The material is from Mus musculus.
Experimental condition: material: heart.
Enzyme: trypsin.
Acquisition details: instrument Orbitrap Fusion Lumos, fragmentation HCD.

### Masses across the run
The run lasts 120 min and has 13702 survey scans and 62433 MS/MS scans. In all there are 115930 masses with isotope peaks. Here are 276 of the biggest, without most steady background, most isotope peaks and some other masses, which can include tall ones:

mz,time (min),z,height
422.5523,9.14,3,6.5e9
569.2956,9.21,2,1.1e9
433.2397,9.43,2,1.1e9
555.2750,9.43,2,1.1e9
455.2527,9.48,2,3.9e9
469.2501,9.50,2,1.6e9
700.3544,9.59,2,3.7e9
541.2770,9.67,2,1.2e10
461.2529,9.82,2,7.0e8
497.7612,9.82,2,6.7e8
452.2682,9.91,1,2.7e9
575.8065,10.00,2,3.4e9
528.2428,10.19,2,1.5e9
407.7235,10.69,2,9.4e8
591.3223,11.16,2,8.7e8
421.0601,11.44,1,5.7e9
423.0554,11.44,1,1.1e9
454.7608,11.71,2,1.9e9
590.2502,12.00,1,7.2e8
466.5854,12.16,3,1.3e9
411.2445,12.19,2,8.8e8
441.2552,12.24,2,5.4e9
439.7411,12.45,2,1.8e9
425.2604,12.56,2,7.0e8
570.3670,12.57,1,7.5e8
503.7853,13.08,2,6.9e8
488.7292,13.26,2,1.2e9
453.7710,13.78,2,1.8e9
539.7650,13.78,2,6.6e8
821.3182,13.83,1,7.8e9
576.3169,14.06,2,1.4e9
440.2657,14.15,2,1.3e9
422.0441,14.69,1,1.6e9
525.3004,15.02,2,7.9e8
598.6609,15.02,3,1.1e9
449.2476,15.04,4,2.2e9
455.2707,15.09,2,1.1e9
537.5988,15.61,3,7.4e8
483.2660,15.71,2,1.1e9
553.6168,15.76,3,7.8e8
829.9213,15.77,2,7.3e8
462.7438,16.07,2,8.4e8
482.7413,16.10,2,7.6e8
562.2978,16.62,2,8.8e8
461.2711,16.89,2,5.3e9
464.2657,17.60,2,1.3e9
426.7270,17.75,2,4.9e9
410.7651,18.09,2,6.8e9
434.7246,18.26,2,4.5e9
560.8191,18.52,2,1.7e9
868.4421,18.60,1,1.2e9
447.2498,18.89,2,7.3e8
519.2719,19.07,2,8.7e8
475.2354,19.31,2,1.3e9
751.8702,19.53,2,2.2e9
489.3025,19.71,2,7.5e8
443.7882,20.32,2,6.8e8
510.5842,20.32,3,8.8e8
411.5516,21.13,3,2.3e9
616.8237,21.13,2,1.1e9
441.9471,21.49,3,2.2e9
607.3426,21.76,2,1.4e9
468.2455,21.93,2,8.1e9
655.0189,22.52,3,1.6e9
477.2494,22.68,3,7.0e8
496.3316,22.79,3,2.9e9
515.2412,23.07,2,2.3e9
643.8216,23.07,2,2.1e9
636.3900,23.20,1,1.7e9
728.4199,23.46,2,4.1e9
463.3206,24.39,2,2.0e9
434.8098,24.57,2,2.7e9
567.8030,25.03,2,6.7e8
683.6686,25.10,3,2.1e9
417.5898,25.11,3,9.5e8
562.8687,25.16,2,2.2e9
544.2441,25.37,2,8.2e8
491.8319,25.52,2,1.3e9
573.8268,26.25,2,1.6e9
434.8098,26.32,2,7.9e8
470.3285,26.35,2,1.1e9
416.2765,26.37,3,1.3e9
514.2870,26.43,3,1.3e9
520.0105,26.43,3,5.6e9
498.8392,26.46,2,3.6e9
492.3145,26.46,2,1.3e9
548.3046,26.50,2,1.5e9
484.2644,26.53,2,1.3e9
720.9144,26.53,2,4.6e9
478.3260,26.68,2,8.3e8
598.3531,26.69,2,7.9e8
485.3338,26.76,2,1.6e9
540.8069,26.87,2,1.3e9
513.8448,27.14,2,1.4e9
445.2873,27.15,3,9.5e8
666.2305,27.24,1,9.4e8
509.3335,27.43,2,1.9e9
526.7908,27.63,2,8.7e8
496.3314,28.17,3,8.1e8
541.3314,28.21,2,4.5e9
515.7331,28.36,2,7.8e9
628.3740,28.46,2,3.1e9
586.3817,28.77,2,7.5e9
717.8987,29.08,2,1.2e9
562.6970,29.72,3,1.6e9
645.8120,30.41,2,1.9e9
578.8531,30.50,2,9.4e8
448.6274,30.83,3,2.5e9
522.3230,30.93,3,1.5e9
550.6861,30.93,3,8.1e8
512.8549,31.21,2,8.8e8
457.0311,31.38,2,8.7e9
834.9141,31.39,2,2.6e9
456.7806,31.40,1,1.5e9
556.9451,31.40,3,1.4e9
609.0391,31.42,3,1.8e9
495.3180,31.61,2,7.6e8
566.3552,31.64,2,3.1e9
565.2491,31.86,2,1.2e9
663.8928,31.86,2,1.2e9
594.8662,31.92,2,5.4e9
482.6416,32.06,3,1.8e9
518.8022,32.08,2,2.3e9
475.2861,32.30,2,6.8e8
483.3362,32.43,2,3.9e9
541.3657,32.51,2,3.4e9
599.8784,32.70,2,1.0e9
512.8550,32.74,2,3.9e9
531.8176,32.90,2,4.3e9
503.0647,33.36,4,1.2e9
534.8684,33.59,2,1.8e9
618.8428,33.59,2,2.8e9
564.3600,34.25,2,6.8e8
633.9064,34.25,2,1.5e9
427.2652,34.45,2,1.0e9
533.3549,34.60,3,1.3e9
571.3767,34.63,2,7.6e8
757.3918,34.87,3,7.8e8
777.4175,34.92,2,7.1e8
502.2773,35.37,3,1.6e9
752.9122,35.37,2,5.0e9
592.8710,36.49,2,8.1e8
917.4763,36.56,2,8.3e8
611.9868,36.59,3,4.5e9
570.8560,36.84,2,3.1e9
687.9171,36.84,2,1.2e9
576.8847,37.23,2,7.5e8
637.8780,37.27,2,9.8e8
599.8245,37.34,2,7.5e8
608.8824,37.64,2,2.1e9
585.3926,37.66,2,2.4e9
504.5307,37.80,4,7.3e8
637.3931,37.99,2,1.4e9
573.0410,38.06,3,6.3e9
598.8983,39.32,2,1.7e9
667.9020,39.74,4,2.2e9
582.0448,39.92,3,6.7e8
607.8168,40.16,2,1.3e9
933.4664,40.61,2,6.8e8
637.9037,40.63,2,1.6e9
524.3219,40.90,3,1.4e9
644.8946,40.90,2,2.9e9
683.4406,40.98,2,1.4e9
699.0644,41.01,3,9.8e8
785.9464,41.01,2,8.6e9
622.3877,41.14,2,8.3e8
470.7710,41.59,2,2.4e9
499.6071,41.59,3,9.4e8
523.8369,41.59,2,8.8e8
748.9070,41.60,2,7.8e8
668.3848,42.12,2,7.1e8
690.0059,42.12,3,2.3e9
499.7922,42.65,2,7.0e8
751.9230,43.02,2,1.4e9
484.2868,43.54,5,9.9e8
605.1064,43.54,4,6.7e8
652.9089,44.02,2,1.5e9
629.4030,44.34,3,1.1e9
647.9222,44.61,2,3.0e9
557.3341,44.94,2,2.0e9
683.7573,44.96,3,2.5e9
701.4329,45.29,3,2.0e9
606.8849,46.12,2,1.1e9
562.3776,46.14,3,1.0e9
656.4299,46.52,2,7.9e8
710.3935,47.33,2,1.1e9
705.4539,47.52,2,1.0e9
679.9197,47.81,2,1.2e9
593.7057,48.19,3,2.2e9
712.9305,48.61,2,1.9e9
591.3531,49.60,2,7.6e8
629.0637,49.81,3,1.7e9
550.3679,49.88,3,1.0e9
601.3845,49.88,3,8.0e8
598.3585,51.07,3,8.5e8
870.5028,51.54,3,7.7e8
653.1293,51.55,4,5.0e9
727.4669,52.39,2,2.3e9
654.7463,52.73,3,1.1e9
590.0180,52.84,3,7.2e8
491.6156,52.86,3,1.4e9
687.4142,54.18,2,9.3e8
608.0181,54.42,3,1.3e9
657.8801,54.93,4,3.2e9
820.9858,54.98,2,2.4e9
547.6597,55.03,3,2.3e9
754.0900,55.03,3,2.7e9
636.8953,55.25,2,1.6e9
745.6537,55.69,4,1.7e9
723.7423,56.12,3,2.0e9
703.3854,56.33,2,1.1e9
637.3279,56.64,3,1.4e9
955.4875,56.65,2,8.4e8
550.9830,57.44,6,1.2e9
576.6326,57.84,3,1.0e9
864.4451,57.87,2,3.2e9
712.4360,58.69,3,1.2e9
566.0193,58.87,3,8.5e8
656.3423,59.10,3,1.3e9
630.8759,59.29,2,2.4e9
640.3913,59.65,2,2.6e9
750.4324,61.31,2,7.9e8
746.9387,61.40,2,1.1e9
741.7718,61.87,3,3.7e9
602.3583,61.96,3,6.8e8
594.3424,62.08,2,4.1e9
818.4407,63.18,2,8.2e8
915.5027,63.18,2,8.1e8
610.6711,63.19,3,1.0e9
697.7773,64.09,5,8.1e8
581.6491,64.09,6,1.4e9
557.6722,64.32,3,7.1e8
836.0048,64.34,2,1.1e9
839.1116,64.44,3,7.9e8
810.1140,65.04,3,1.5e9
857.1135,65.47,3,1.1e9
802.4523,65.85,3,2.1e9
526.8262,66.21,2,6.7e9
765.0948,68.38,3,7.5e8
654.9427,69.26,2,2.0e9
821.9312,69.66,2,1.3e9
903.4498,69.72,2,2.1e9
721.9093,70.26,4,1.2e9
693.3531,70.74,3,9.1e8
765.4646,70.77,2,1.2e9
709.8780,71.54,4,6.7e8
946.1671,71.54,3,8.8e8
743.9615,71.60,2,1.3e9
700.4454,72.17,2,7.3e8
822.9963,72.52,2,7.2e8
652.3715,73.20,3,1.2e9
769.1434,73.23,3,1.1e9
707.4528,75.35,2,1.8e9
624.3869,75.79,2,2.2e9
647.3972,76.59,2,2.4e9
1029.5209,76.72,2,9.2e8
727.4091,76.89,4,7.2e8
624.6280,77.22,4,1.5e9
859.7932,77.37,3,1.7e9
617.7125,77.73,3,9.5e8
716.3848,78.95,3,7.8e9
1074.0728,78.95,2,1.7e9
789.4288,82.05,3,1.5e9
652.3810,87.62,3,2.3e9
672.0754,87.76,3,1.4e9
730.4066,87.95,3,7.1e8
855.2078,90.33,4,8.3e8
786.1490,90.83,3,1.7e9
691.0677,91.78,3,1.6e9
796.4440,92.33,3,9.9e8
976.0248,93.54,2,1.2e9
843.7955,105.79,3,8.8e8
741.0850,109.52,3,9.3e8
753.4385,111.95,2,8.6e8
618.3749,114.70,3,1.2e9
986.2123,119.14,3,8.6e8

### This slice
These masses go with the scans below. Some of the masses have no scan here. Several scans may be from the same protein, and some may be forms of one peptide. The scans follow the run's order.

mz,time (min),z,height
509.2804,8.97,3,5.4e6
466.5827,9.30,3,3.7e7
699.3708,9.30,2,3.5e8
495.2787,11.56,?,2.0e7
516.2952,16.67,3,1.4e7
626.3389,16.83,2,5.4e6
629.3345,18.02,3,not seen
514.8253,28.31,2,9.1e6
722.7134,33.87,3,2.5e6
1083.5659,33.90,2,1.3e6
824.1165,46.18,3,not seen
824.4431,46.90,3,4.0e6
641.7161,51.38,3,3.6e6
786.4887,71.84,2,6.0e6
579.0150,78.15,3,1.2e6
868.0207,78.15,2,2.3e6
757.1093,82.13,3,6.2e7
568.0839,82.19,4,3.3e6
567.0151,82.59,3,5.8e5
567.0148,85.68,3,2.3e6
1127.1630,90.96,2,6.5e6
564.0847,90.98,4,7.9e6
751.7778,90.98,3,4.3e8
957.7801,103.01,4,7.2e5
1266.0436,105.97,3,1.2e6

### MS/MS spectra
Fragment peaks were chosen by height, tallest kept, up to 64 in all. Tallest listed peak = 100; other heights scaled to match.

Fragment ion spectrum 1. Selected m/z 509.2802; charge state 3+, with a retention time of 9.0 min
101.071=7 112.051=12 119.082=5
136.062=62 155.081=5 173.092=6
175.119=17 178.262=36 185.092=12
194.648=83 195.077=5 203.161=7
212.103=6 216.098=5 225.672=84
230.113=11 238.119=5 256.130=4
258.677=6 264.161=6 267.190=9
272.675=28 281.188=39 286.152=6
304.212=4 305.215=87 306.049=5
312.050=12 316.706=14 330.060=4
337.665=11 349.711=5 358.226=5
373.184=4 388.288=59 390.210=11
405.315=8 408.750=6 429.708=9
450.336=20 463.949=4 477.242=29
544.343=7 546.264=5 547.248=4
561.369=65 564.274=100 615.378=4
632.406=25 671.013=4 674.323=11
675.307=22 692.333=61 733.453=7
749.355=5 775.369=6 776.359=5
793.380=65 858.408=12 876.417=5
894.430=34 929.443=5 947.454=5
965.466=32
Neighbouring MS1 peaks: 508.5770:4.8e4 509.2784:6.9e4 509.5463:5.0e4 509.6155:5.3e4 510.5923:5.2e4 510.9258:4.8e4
First choice: K(+304.21)QATTQSSSQR - 80%; (+304.21)-KQATTQSSSQR - 20%
The site of the modification is ambiguous.
Fragment annotation for the first candidate: 101.07 imm(Q); 155.08 int(AT-H2O); 173.09 int(AT); 175.12 y1+; 212.10 int(TQ-H2O); 216.10 int(QS); 230.11 int(TQ); 272.68 b2-NH3++; 281.19 b2++; 286.15 y2-NH3+; 305.22 cleaved tag; 316.71 b3++; 337.67 y6-H2O++; 358.23 b4-H2O++; 373.18 y3-NH3+; 390.21 y3+; 405.32 a1+; 408.75 b5-H2O++; 477.24 y4+; 544.34 b2-NH3+; 546.26 y5-H2O+; 547.25 y5-NH3+; 561.37 b2+; 564.27 y5+; 615.38 b3-NH3+; 632.41 b3+; 674.32 y6-H2O+; 675.31 y6-NH3+; 692.33 y6+; 733.45 b4+; 775.37 y7-H2O+; 776.36 y7-NH3+; 793.38 y7+; 876.42 y8-H2O+; 894.43 y8+; 947.45 y9-H2O+; 965.47 y9+

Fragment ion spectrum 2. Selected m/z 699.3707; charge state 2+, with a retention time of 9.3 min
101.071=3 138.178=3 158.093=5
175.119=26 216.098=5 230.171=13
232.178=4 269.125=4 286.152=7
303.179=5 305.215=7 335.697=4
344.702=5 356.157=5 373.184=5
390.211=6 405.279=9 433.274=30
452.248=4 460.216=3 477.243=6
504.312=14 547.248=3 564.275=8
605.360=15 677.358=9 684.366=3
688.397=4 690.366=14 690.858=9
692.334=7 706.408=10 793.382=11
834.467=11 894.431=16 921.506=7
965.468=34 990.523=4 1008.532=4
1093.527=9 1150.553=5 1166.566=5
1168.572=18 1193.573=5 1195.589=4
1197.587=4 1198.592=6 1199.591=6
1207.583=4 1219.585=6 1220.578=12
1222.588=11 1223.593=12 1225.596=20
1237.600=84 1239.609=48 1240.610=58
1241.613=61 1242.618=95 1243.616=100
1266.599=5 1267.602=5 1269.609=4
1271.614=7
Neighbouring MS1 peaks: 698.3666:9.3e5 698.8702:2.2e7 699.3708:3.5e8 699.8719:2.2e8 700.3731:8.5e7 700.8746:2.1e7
First choice: (+304.21)-QATTQSSSQR - 99%
Fragment annotation: 101.07 imm(Q); 158.09 y1-NH3+; 175.12 y1+; 286.15 y2-NH3+; 303.18 y2+; 305.22 cleaved tag; 373.18 y3-NH3+; 390.21 y3+; 405.28 a1+; 433.27 b1+; 460.22 y4-NH3+; 477.24 y4+; 504.31 b2+; 547.25 y5-NH3+; 564.28 y5+; 605.36 b3+; 688.40 b4-H2O+; 690.37 prec-H2O++; 690.86 prec-NH3++; 692.33 y6+; 706.41 b4+; 793.38 y7+; 834.47 b5+; 894.43 y8+; 921.51 b6+; 965.47 y9+; 990.52 b7-H2O+; 1008.53 b7+

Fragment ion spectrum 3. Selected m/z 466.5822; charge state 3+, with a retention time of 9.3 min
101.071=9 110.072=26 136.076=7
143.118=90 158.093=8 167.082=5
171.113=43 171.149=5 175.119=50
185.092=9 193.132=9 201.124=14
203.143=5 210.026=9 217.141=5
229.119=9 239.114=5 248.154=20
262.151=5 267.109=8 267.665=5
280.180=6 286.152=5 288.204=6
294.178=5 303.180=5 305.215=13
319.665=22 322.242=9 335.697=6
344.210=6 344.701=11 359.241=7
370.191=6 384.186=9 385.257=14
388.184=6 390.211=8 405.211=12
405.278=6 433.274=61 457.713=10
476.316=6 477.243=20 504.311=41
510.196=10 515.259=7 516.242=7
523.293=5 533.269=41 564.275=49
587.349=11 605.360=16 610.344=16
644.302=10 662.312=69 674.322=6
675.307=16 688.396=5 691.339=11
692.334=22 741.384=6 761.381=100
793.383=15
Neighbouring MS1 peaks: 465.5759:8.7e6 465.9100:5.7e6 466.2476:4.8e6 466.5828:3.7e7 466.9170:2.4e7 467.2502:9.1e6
The same neutral mass as scan 2, in a different charge state and at about the same time. Recurring here: that scan's b3+, y1+, y2+, y3+, y4+, y5+, y6+ and y7+.
First choice: (+304.21)-QATTQSSSQR - 99%
Fragment annotation: 101.07 imm(Q); 158.09 y1-NH3+; 175.12 y1+; 286.15 y2-NH3+; 303.18 y2+; 305.22 cleaved tag; 390.21 y3+; 405.28 a1+; 433.27 b1+; 476.32 a2+; 477.24 y4+; 504.31 b2+; 564.28 y5+; 587.35 b3-H2O+; 605.36 b3+; 674.32 y6-H2O+; 675.31 y6-NH3+; 688.40 b4-H2O+; 692.33 y6+; 793.38 y7+

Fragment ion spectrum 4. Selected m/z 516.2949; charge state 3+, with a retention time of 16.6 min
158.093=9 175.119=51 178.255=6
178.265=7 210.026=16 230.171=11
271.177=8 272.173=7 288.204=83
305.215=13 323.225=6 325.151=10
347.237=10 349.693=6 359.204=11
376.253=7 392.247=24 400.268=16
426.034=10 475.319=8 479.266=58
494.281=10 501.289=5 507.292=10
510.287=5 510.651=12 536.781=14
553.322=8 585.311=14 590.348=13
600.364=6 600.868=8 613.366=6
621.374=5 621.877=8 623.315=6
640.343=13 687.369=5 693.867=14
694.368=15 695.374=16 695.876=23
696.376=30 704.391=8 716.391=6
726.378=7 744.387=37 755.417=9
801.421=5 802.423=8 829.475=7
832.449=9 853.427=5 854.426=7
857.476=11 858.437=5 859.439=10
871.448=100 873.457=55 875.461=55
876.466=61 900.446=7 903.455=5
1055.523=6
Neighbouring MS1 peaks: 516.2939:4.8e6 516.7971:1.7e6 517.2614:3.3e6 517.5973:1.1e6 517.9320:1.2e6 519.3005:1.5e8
First choice: (+304.21)-AVN(+0.98)NAGISRPSR - 99%
Fragment annotation: 158.09 y1-NH3+; 175.12 y1+; 305.22 cleaved tag; 359.20 y3+; 376.25 b1+; 475.32 b2+; 479.27 y9++; 510.29 prec-H2O+++; 536.78 y10++; 585.31 y5-NH3+; 590.35 b3+; 687.37 b4-NH3+; 704.39 b4+; 755.42 y7-NH3+; 832.45 b6+; 1055.52 y10-NH3+

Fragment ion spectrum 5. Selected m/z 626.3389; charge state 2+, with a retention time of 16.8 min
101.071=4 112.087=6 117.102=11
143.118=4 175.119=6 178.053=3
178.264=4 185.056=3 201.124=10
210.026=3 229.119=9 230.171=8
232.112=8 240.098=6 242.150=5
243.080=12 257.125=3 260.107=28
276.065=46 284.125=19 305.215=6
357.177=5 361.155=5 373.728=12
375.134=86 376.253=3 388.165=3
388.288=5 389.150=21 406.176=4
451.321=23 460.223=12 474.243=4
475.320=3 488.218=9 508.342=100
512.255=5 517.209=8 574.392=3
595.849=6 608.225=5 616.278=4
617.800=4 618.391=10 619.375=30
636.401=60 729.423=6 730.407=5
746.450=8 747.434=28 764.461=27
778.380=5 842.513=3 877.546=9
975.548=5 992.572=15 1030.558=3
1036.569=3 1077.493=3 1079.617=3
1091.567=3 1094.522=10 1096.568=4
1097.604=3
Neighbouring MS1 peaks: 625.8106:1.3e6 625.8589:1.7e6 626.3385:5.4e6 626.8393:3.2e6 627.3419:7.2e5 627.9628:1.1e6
First choice: VC(+57.02)DLQQGK(+304.21) - 99%
Fragment annotation: 101.07 imm(Q); 201.12 int(DL-CO); 229.12 int(DL); 232.11 a2+; 242.15 int(LQ); 257.13 int(QQ); 260.11 b2+; 276.07 int(C(+57.02)D); 305.22 cleaved tag; 357.18 int(DLQ); 375.13 b3+; 389.15 int(C(+57.02)DL); 451.32 y1+; 460.22 a4+; 488.22 b4+; 508.34 y2+; 517.21 int(C(+57.02)DLQ); 616.28 b5+; 618.39 y3-H2O+; 619.38 y3-NH3+; 636.40 y3+; 746.45 y4-H2O+; 747.43 y4-NH3+; 764.46 y4+; 877.55 y5+; 975.55 y6-NH3+; 992.57 y6+

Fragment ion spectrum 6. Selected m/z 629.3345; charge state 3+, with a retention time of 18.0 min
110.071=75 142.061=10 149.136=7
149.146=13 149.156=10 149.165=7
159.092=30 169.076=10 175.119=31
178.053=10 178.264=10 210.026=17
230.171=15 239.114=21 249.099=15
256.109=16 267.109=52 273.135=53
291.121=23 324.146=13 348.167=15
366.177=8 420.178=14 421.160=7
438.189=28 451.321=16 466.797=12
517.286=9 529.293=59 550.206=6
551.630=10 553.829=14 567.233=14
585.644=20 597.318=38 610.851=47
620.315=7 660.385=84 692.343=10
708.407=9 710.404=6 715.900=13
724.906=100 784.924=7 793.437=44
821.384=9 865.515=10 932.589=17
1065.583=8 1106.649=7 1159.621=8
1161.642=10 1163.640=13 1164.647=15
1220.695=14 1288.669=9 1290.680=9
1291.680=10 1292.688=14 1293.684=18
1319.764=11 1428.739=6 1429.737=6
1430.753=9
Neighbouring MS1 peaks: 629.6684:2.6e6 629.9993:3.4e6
First choice: NWHEVNSSPVK(+304.21)ER - 99%
Fragment annotation: 110.07 imm(H); 159.09 imm(W); 175.12 y1+; 239.11 int(HE-CO); 249.10 int(HE-H2O); 267.11 int(HE); 273.14 a2+; 324.15 int(WH); 348.17 int(HEV-H2O); 366.18 int(HEV); 420.18 b3-H2O+; 421.16 b3-NH3+; 438.19 b3+; 466.80 y5++; 529.29 y11+++; 550.21 b4-NH3+; 553.83 y7++; 567.23 b4+; 610.85 y8++; 660.39 y9++; 715.90 y10-H2O++; 724.91 y10++; 784.92 y11-NH3++; 793.44 y11++; 932.59 y5+; 1106.65 y7+; 1220.70 y8+; 1319.76 y9+

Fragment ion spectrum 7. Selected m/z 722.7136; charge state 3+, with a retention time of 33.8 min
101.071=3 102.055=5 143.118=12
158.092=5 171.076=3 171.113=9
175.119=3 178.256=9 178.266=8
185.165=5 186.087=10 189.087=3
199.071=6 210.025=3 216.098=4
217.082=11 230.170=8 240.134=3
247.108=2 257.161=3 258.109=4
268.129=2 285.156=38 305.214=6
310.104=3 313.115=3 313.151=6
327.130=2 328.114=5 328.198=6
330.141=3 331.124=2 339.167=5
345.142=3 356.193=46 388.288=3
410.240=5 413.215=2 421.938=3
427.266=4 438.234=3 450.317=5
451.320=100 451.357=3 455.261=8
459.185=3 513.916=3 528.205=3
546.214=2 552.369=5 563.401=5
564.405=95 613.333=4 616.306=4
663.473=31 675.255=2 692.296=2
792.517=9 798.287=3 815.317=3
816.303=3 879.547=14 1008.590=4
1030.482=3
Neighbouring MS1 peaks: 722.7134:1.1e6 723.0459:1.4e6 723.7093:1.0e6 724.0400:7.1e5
First choice: AVNAVGTSENSQESEVIK(+304.21) - 99%
Fragment annotation: 101.07 imm(Q); 102.06 imm(E); 143.12 a2+; 158.09 int(NA-CO); 171.08 int(TS-H2O); 171.11 b2+; 186.09 int(NA); 189.09 int(TS); 199.07 int(SE-H2O); 216.10 int(SQ); 217.08 int(SE); 257.16 a3+; 258.11 int(QE); 268.13 b3-NH3+; 285.16 b3+; 305.21 cleaved tag; 313.12 int(SEN-H2O); 327.13 int(SQE-H2O); 328.20 a4+; 330.14 int(NSQ); 331.12 int(SEN); 339.17 b4-NH3+; 345.14 int(SQE); 356.19 b4+; 427.27 a5+; 438.23 b5-NH3+; 451.32 y1+; 455.26 b5+; 459.19 int(ENSQ); 564.41 y2+; 613.33 b7+; 663.47 y3+; 792.52 y4+; 879.55 y5+; 1008.59 y6+; 1030.48 b11+

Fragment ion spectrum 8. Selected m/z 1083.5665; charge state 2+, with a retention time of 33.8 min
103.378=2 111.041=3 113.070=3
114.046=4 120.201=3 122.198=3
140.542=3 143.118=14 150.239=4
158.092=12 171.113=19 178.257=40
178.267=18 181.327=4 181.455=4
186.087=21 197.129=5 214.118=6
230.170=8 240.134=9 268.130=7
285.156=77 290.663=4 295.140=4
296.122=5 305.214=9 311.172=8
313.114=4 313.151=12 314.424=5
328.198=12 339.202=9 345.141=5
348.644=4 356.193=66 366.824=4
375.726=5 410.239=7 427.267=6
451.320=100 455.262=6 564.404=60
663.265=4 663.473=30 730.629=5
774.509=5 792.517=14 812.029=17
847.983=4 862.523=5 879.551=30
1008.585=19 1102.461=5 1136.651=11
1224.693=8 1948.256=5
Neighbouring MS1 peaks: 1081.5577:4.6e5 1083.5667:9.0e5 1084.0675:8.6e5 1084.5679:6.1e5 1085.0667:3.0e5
The same neutral mass as scan 7, at another charge and at about the same time. The peaks in common include scan 7's b4+, b5+, y1+, y2+, y3+, y4+, y5+ and y6+.
First choice: AVNAVGTSENSQESEVIK(+304.21) - 99%
Fragment annotation: 143.12 a2+; 158.09 int(NA-CO); 171.11 b2+; 186.09 int(NA); 214.12 int(VN); 268.13 b3-NH3+; 285.16 b3+; 305.21 cleaved tag; 328.20 a4+; 345.14 int(SQE); 356.19 b4+; 427.27 a5+; 451.32 y1+; 455.26 b5+; 564.40 y2+; 663.47 y3+; 774.51 y4-H2O+; 792.52 y4+; 862.52 y5-NH3+; 879.55 y5+; 1008.59 y6+; 1136.65 y7+

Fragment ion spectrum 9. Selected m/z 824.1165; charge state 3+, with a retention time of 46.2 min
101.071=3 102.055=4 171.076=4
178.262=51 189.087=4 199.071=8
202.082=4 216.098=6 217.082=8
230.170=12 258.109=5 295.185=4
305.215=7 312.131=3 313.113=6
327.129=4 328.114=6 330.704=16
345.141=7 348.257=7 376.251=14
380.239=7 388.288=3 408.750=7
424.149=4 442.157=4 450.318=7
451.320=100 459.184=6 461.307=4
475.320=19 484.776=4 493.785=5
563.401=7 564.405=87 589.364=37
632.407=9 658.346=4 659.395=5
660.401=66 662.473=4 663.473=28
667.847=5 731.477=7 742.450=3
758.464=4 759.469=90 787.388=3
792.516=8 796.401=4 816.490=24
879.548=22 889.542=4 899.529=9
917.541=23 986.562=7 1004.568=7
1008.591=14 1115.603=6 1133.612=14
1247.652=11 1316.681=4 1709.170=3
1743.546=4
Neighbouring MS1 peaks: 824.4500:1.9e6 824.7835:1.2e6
Relative to scan 7, the neutral mass is about 304.21 Da heavier. Shared peaks include scan 7's y1+, y2+, y3+, y4+, y5+ and y6+. Moved by the same mass: that scan's b2+ to 475.32, b3+ to 589.36, b4+ to 660.40, b5+ to 759.47, b7+ to 917.54.
First choice: (+304.21)-AVNAVGTSENSQESEVIK(+304.21) - 99%
Fragment annotation: 101.07 imm(Q); 102.06 imm(E); 171.08 int(TS-H2O); 189.09 int(TS); 199.07 int(SE-H2O); 202.08 int(NS); 216.10 int(SQ); 217.08 int(SE); 258.11 int(QE); 305.22 cleaved tag; 327.13 int(SQE-H2O); 345.14 int(SQE); 348.26 a1+; 376.25 b1+; 451.32 y1+; 459.18 int(ENSQ); 475.32 b2+; 564.41 y2+; 589.36 b3+; 632.41 a4+; 660.40 b4+; 663.47 y3+; 731.48 a5+; 759.47 b5+; 792.52 y4+; 816.49 b6+; 879.55 y5+; 889.54 a7+; 899.53 b7-H2O+; 917.54 b7+; 986.56 b8-H2O+; 1004.57 b8+; 1008.59 y6+; 1115.60 b9-H2O+; 1133.61 b9+; 1247.65 b10+; 1316.68 b11-H2O+

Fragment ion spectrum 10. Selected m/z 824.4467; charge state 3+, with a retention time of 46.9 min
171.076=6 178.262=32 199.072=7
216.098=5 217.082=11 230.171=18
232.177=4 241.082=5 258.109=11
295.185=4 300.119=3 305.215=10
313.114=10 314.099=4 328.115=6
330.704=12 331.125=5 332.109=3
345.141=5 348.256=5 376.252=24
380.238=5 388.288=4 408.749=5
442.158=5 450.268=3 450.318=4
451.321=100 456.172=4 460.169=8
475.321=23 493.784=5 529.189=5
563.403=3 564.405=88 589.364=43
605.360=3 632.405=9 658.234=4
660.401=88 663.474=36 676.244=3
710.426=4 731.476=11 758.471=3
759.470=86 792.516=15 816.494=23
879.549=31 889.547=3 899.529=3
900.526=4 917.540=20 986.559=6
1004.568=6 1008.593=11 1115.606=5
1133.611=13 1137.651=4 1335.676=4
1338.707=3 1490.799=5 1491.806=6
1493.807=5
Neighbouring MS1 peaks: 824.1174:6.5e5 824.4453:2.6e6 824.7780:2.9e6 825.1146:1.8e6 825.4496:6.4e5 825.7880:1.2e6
Against scan 9, the neutral mass is about 0.99 Da heavier. The peaks in common include scan 9's b8+, b9+, y1+, y2+, y3+, y4+, y5+ and y6+.
First choice: (+304.21)-AVNAVGTSEN(+0.98)SQESEVIK(+304.21) - 70%; (+304.21)-AVNAVGTSENSQ(+0.98)ESEVIK(+304.21) - 20%
The site of the modification is ambiguous.
Fragment annotation for the first candidate: 199.07 int(SE-H2O); 216.10 int(SQ); 217.08 int(SE); 258.11 int(QE); 305.22 cleaved tag; 313.11 int(N(+0.98)SQ-H2O); 314.10 int(SEN(+0.98)-H2O); 331.13 int(N(+0.98)SQ); 332.11 int(SEN(+0.98)); 345.14 int(SQE); 348.26 a1+; 376.25 b1+; 451.32 y1+; 460.17 int(EN(+0.98)SQ); 475.32 b2+; 564.41 y2+; 589.36 b3+; 632.41 a4+; 660.40 b4+; 663.47 y3+; 731.48 a5+; 759.47 b5+; 792.52 y4+; 816.49 b6+; 879.55 y5+; 889.55 a7+; 899.53 b7-H2O+; 917.54 b7+; 986.56 b8-H2O+; 1004.57 b8+; 1008.59 y6+; 1115.61 b9-H2O+; 1133.61 b9+; 1335.68 b11+; 1338.71 y9+

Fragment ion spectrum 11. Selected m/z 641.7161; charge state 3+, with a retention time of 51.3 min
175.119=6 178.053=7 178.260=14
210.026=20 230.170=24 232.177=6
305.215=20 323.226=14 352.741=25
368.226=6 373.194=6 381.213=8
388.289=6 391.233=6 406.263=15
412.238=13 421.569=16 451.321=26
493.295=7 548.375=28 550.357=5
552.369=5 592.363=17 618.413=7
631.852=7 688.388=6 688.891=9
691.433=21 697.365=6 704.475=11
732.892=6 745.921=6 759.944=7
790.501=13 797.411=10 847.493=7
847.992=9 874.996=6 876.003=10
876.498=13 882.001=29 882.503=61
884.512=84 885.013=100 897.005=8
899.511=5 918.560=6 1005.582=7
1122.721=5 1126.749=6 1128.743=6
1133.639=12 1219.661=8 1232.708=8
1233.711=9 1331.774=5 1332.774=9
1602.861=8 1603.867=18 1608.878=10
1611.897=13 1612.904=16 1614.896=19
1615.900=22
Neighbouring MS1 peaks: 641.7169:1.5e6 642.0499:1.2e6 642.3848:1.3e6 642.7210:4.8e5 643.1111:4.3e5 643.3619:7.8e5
First choice: (+304.21)-TSVVVQWDRPK(+304.21) - 99%
Fragment annotation: 305.22 cleaved tag; 352.74 y3++; 406.26 b1+; 451.32 y1+; 493.30 b2+; 548.38 y2+; 592.36 b3+; 688.39 b9++; 688.89 b9++ isotope; 691.43 b4+; 704.48 y3+; 790.50 b5+; 918.56 b6+; 1005.58 y5+; 1133.64 y6+; 1219.66 b8+; 1232.71 y7+; 1233.71 y7+ isotope; 1331.77 y8+

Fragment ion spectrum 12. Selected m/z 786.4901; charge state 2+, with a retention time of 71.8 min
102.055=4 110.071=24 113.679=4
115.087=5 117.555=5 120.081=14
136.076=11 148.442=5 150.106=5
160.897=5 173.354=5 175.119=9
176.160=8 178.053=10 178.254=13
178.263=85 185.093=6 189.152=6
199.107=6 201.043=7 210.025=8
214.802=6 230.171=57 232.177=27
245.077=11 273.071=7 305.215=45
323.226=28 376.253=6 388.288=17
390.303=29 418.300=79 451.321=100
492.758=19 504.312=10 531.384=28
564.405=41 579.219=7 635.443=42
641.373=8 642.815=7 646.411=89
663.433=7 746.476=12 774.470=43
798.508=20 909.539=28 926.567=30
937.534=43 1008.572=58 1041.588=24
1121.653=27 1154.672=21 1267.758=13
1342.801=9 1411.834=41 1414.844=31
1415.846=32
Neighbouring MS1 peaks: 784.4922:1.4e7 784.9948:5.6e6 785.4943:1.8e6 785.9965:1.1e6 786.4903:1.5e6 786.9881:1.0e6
First choice: (+304.21)-LLDQYALK(+304.21) - 99%
Fragment annotation: 136.08 imm(Y); 305.22 cleaved tag; 390.30 a1+; 418.30 b1+; 451.32 y1+; 531.38 b2+; 564.41 y2+; 635.44 y3+; 646.41 b3+; 746.48 a4+; 774.47 b4+; 798.51 y4+; 909.54 y5-NH3+; 926.57 y5+; 937.53 b5+; 1008.57 b6+; 1041.59 y6+; 1121.65 b7+; 1154.67 y7+

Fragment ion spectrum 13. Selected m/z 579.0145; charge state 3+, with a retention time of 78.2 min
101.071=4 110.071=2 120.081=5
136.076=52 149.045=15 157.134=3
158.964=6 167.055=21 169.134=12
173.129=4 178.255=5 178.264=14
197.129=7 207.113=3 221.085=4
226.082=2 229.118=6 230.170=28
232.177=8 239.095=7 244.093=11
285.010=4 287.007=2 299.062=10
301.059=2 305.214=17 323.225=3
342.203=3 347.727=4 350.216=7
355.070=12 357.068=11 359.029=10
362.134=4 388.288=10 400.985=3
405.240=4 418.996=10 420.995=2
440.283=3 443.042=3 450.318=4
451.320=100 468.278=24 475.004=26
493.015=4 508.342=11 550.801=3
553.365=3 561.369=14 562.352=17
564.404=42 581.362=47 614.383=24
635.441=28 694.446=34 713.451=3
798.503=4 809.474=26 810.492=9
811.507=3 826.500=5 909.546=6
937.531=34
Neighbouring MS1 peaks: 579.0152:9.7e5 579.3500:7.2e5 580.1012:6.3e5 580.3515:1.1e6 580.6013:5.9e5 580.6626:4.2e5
Against scan 12, the neutral mass is about 163.06 Da heavier. Recurring here: scan 12's y1+, y2+, y3+ and y4+. Shifted by that mass: that scan's b1+ to 581.36 (b2+ here), b2+ to 694.45 (b3+ here), b3+ to 809.47 (b4+ here), b4+ to 937.53 (b5+ here).
First choice: (+304.21)-YLLDQYALK(+304.21) - 99%
Fragment annotation: 101.07 imm(Q); 136.08 imm(Y); 229.12 int(LD); 244.09 int(DQ); 305.21 cleaved tag; 342.20 int(LLD); 440.28 a1+; 451.32 y1+; 468.28 b1+; 553.37 a2+; 564.40 y2+; 581.36 b2+; 635.44 y3+; 694.45 b3+; 798.50 y4+; 809.47 b4+; 937.53 b5+

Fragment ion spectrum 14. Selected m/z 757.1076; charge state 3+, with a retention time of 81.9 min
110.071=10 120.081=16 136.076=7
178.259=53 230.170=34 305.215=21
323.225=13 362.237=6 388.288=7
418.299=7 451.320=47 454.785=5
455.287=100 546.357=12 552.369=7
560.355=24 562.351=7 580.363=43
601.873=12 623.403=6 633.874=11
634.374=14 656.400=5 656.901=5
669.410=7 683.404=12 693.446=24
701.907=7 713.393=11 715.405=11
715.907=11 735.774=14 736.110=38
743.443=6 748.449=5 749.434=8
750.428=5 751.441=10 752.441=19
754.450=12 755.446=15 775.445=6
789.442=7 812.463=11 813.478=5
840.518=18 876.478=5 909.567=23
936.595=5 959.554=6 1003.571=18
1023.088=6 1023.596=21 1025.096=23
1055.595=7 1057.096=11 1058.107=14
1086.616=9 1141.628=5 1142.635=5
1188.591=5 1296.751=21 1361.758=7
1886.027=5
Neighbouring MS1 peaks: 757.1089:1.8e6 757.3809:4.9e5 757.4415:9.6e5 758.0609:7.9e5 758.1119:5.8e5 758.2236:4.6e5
First choice: (+304.21)-GK(+304.21)DPLM(+15.99)YFIEK(+304.21) - 99%
Fragment annotation: 120.08 imm(F); 136.08 imm(Y); 305.22 cleaved tag; 362.24 b1+; 451.32 y1+; 455.29 b3++; 560.36 b5++; 562.35 y2-H2O+; 580.36 y2+; 633.87 b6++; 634.37 b6++ isotope; 693.45 y3+; 715.41 b7++; 715.91 b7++ isotope; 735.77 prec-CH4SO+++; 751.44 prec-NH3+++; 840.52 y4+; 909.57 b3+; 1003.57 y5+; 1086.62 y6-CH4SO+; 1296.75 y8-CH4SO+

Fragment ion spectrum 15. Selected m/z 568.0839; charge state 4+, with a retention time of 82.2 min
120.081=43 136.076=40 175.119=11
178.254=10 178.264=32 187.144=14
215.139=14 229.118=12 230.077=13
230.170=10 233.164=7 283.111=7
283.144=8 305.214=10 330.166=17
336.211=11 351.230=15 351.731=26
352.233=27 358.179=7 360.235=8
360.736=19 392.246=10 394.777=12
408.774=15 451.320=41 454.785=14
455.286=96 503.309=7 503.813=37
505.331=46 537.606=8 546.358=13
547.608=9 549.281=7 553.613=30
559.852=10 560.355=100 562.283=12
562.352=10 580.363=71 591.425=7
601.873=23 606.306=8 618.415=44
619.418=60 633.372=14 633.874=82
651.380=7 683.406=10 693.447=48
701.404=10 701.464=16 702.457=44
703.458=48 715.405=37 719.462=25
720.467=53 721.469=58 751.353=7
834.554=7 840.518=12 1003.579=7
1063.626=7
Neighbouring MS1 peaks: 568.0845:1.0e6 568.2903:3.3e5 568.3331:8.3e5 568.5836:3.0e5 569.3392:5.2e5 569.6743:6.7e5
Same neutral mass as scan 14, at another charge and at about the same time. Shared peaks include scan 14's b5++, b6++, b7++, y1+, y2+, y3+, y4+ and y5+.
First choice: (+304.21)-GK(+304.21)DPLM(+15.99)YFIEK(+304.21) - 99%
Fragment annotation: 120.08 imm(F); 136.08 imm(Y); 305.21 cleaved tag; 358.18 int(PLM(+15.99)); 451.32 y1+; 455.29 b3++; 503.81 b4++; 560.36 b5++; 562.35 y2-H2O+; 580.36 y2+; 633.87 b6++; 693.45 y3+; 715.41 b7++; 840.52 y4+; 1003.58 y5+

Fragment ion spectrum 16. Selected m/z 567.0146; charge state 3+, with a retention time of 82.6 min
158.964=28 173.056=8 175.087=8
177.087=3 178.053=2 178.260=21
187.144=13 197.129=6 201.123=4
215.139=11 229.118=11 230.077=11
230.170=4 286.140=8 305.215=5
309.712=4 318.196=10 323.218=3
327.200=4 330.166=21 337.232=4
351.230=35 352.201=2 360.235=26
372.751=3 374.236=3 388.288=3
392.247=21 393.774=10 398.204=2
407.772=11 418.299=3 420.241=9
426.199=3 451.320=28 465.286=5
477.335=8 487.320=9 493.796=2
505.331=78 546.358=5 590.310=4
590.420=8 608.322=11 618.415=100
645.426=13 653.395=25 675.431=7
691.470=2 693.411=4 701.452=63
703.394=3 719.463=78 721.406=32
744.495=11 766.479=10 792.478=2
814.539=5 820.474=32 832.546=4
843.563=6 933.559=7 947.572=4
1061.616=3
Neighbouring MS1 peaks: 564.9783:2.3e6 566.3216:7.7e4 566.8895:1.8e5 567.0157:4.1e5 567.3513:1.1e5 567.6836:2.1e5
First choice: (+304.21)-DTSLVILW(+15.99)K(+304.21) - 90%
Fragment annotation: 305.22 cleaved tag; 327.20 y2++; 392.25 a1+; 420.24 b1+; 451.32 y1+; 546.36 y6++; 590.31 b3-H2O+; 608.32 b3+; 653.40 y2+; 693.41 a4+; 703.39 b4-H2O+; 721.41 b4+; 766.48 y3+; 792.48 a5+; 820.47 b5+; 933.56 b6+

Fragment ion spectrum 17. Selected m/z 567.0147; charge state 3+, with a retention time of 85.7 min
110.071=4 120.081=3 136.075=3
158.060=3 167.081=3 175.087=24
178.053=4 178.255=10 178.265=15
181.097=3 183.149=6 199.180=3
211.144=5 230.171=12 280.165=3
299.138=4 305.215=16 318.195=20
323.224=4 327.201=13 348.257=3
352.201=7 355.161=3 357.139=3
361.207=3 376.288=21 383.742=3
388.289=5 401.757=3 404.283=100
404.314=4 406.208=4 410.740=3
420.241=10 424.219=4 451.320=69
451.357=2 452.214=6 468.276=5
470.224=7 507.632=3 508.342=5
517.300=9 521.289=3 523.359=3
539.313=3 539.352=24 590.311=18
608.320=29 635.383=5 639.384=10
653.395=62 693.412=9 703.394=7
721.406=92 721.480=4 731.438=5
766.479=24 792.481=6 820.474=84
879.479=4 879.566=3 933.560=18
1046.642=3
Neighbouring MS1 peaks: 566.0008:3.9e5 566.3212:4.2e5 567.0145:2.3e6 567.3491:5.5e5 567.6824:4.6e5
The same precursor as scan 16, but 3 min later. Shared peaks include that scan's b3+, b4+, b5+, b6+, y1+, y2+, y2++ and y3+.
First choice: (+304.21)-DTSLVILW(+15.99)K(+304.21) - 90%
Fragment annotation: 305.22 cleaved tag; 327.20 y2++; 383.74 y3++; 420.24 b1+; 451.32 y1+; 521.29 b2+; 590.31 b3-H2O+; 608.32 b3+; 635.38 y2-H2O+; 653.40 y2+; 693.41 a4+; 703.39 b4-H2O+; 721.41 b4+; 766.48 y3+; 792.48 a5+; 820.47 b5+; 879.57 y4+; 933.56 b6+; 1046.64 b7+

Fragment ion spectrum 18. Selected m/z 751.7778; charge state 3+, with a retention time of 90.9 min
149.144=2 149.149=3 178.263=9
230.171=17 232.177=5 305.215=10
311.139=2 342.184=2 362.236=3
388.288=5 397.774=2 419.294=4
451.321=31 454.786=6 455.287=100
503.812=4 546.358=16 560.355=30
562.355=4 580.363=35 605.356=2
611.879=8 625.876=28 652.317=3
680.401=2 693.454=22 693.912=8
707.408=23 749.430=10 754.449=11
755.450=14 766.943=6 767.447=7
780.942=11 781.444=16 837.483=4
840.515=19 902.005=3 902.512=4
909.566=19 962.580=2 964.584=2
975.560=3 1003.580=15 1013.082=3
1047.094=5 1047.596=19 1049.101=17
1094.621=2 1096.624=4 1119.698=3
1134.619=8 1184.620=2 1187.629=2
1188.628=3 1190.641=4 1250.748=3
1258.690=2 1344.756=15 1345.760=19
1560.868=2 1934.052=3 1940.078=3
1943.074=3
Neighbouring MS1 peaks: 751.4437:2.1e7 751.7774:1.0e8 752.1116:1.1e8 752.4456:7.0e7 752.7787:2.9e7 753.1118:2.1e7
Compared with scan 14, the neutral mass is about 15.99 Da lighter. Shared peaks include scan 14's b3+, b3++, b5++, y1+, y2+, y3+, y4+ and y5+. Shifted by that mass, divided by the ion's charge: scan 14's b6++ to 625.88, b7++ to 707.41.
First choice: (+304.21)-GK(+304.21)DPLMYFIEK(+304.21) - 99%
Fragment annotation: 305.22 cleaved tag; 311.14 int(YF); 342.18 int(PLM); 362.24 b1+; 397.77 b2++; 451.32 y1+; 455.29 b3++; 503.81 b4++; 560.36 b5++; 562.36 y2-H2O+; 580.36 y2+; 625.88 b6++; 652.32 int(PLMYF); 693.45 y3+; 707.41 b7++; 780.94 b8++; 781.44 b8++ isotope; 837.48 b9++; 840.52 y4+; 902.01 b10++; 902.51 b10++ isotope; 909.57 b3+; 1003.58 y5+; 1119.70 b5+; 1134.62 y6+; 1250.75 b6+; 1344.76 y8+; 1345.76 y8+ isotope; 1560.87 b8+

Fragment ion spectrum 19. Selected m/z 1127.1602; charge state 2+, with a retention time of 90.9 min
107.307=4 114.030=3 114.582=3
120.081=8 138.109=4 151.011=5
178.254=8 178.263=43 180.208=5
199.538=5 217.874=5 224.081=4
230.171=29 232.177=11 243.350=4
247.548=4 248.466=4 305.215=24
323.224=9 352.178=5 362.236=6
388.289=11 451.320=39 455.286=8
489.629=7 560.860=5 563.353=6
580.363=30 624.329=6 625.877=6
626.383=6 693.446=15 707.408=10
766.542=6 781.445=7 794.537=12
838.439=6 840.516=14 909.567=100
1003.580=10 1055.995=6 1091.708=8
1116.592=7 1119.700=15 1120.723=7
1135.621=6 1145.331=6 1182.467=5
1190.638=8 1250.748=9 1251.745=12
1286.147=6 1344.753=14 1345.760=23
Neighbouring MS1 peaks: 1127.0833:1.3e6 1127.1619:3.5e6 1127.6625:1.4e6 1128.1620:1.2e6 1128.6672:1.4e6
The same neutral mass as scan 18, in a different charge state and at about the same time. The peaks in common include scan 18's b6++, b7++, y1+, y2+, y3+, y4+, y5+ and y8+.
First choice: (+304.21)-GK(+304.21)DPLMYFIEK(+304.21) - 99%
Fragment annotation: 120.08 imm(F); 305.22 cleaved tag; 362.24 b1+; 451.32 y1+; 580.36 y2+; 625.88 b6++; 626.38 b6++ isotope; 693.45 y3+; 707.41 b7++; 766.54 a2+; 794.54 b2+; 840.52 y4+; 909.57 b3+; 1003.58 y5+; 1091.71 a5+; 1119.70 b5+; 1250.75 b6+; 1251.75 b6+ isotope; 1344.75 y8+

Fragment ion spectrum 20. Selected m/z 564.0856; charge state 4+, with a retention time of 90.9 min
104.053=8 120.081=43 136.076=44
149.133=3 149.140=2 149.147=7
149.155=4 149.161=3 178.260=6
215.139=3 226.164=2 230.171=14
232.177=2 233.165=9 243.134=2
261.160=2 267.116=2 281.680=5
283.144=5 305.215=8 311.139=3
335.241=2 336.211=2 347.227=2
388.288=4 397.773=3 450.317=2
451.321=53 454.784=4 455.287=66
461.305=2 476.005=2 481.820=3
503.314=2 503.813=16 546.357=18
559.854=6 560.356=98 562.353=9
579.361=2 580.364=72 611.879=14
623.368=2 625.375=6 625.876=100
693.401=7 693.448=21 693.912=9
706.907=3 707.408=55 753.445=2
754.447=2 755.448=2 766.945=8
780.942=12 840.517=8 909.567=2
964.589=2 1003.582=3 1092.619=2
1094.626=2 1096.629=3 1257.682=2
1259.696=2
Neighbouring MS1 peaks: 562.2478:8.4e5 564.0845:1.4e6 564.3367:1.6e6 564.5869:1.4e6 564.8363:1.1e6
Same neutral mass as scan 18, at another charge and at about the same time. Recurring here: that scan's b6++, b7++, b8++, y1+, y2+, y3+, y4+ and y5+.
First choice: (+304.21)-GK(+304.21)DPLMYFIEK(+304.21) - 99%
Fragment annotation: 104.05 imm(M); 120.08 imm(F); 136.08 imm(Y); 215.14 int(IE-CO); 226.16 y1++; 233.17 int(FI-CO); 243.13 int(IE); 261.16 int(FI); 281.68 y2-H2O++; 283.14 int(YF-CO); 305.22 cleaved tag; 311.14 int(YF); 347.23 y3++; 397.77 b2++; 451.32 y1+; 455.29 b3++; 503.81 b4++; 560.36 b5++; 562.35 y2-H2O+; 580.36 y2+; 625.88 b6++; 693.45 y3+; 707.41 b7++; 780.94 b8++; 840.52 y4+; 909.57 b3+; 1003.58 y5+

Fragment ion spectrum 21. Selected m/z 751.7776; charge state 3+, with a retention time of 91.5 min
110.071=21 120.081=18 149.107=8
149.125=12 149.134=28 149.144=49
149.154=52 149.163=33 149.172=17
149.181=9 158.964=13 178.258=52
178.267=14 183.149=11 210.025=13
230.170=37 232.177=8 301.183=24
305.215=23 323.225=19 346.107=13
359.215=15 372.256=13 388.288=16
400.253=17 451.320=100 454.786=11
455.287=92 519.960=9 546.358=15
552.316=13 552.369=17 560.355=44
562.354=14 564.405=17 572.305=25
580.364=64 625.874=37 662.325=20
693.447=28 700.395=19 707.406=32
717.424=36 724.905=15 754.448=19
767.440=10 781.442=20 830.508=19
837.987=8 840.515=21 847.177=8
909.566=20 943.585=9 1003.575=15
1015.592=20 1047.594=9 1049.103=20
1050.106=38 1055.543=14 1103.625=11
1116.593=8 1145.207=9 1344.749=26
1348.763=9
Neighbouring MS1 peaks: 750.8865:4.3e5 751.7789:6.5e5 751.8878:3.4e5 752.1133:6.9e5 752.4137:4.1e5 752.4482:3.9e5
The same precursor as scan 18. The peaks in common include that scan's b6++, b7++, y1+, y2+, y3+, y4+, y5+ and y8+.
First choice: (+304.21)-GK(+304.21)DPLMYFIEK(+304.21) - 99%
Fragment annotation: 120.08 imm(F); 305.22 cleaved tag; 451.32 y1+; 455.29 b3++; 560.36 b5++; 562.35 y2-H2O+; 580.36 y2+; 625.87 b6++; 693.45 y3+; 707.41 b7++; 840.52 y4+; 909.57 b3+; 1003.58 y5+; 1344.75 y8+

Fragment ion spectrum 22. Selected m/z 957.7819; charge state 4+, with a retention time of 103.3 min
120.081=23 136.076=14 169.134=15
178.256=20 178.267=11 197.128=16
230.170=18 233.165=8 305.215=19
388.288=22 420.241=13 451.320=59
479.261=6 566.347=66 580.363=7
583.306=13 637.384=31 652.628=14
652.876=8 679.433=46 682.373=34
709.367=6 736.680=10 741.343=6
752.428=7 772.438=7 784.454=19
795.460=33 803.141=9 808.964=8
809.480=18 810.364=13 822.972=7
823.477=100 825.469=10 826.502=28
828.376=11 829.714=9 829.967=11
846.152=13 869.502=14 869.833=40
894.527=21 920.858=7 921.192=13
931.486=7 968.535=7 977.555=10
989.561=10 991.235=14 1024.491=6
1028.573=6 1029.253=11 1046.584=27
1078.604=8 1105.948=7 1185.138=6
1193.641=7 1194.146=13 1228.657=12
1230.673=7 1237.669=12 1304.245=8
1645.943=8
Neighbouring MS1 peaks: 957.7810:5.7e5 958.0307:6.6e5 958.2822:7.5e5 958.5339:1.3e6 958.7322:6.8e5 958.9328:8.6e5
First choice: (+304.21)-DYVIVTW(+31.99)K(+304.21)PPNTTTESPVIGYFIDK(+304.21) - 90%
Fragment annotation: 120.08 imm(F); 136.08 imm(Y); 169.13 int(PV-CO); 197.13 int(PV); 305.22 cleaved tag; 420.24 b1+; 451.32 y1+; 566.35 y2+; 583.31 b2+; 679.43 y3+; 682.37 b3+; 752.43 int(TW(+31.99)K(+304.21)); 795.46 b4+; 809.48 y4-NH3+; 823.48 b8++; 826.50 y4+; 894.53 b5+; 977.56 b11++; 989.56 y5+; 1028.57 y6-H2O+; 1046.58 y6+; 1078.60 b13++; 1185.14 b15-NH3++; 1193.64 b15++; 1194.15 b15++ isotope; 1228.66 b16-NH3++; 1645.94 b8+

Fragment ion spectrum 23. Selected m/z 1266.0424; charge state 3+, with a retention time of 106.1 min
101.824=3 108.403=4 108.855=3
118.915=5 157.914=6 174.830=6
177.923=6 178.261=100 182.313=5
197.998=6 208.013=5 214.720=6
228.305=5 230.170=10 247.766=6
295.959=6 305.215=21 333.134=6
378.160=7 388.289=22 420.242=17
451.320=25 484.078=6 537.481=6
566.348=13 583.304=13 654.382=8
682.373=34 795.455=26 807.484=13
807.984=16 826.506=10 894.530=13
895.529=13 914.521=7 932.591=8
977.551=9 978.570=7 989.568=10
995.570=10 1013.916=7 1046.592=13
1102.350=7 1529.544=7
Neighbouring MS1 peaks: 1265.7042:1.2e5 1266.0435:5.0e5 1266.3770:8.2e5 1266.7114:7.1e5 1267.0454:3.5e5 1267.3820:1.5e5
Compared with scan 22, this peptide measures about 31.99 Da lighter. The peaks in common include scan 22's b3+, b4+, b5+, y1+, y2+, y4+, y5+ and y6+. Shifted by that mass, divided by the ion's charge: scan 22's b8++ to 807.48.
First choice: (+304.21)-DYVIVTWK(+304.21)PPNTTTESPVIGYFIDK(+304.21) - 99%
Fragment annotation: 305.22 cleaved tag; 420.24 b1+; 451.32 y1+; 566.35 y2+; 583.30 b2+; 654.38 a3+; 682.37 b3+; 795.46 b4+; 807.48 b8++; 807.98 b8++ isotope; 826.51 y4+; 894.53 b5+; 895.53 b10-H2O++; 977.55 b6-H2O+; 989.57 y5+; 995.57 b6+; 1046.59 y6+

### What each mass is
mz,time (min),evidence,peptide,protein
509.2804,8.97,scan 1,K(+304.21)QATTQSSSQR (site uncertain),Myom2
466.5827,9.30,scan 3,(+304.21)-QATTQSSSQR,Myom2
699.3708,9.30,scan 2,(+304.21)-QATTQSSSQR,Myom2
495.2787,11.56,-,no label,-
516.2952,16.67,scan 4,(+304.21)-AVN(+0.98)NAGISRPSR,Myom2
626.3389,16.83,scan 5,VC(+57.02)DLQQGK(+304.21),Myom2
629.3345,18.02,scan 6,NWHEVNSSPVK(+304.21)ER,Myom2
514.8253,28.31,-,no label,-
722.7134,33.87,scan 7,AVNAVGTSENSQESEVIK(+304.21),Myom2
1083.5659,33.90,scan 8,AVNAVGTSENSQESEVIK(+304.21),Myom2
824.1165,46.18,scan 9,(+304.21)-AVNAVGTSENSQESEVIK(+304.21),Myom2
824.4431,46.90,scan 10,(+304.21)-AVNAVGTSEN(+0.98)SQESEVIK(+304.21) (site uncertain),Myom2
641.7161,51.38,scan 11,(+304.21)-TSVVVQWDRPK(+304.21),Myom2
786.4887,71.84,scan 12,(+304.21)-LLDQYALK(+304.21),Myom2
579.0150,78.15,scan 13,(+304.21)-YLLDQYALK(+304.21),Myom2
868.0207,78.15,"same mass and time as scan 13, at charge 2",(+304.21)-YLLDQYALK(+304.21),Myom2
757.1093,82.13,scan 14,(+304.21)-GK(+304.21)DPLM(+15.99)YFIEK(+304.21),Myom2
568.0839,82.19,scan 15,(+304.21)-GK(+304.21)DPLM(+15.99)YFIEK(+304.21),Myom2
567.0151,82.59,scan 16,(+304.21)-DTSLVILW(+15.99)K(+304.21),Myom2
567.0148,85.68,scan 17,(+304.21)-DTSLVILW(+15.99)K(+304.21),Myom2
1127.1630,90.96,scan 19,(+304.21)-GK(+304.21)DPLMYFIEK(+304.21),Myom2
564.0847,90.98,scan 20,(+304.21)-GK(+304.21)DPLMYFIEK(+304.21),Myom2
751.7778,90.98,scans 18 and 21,(+304.21)-GK(+304.21)DPLMYFIEK(+304.21),Myom2
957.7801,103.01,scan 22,(+304.21)-DYVIVTW(+31.99)K(+304.21)PPNTTTESPVIGYFIDK(+304.21),Myom2
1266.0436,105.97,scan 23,(+304.21)-DYVIVTWK(+304.21)PPNTTTESPVIGYFIDK(+304.21),Myom2

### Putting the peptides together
- Scans 1, 2, 3, 4, 5, 6, 7, 8, 9, 10, 11, 12, 13, 14, 15, 16, 17, 18, 19, 20, 21, 22 and 23: 12 peptides of Myomesin 2 (Myom2, Q14BI5). These scans cover residues 27-46, 397-421, 459-470, 538-548, 626-636, 686-703, 756-768, 826-834 and 874-881 of its 1463 residues.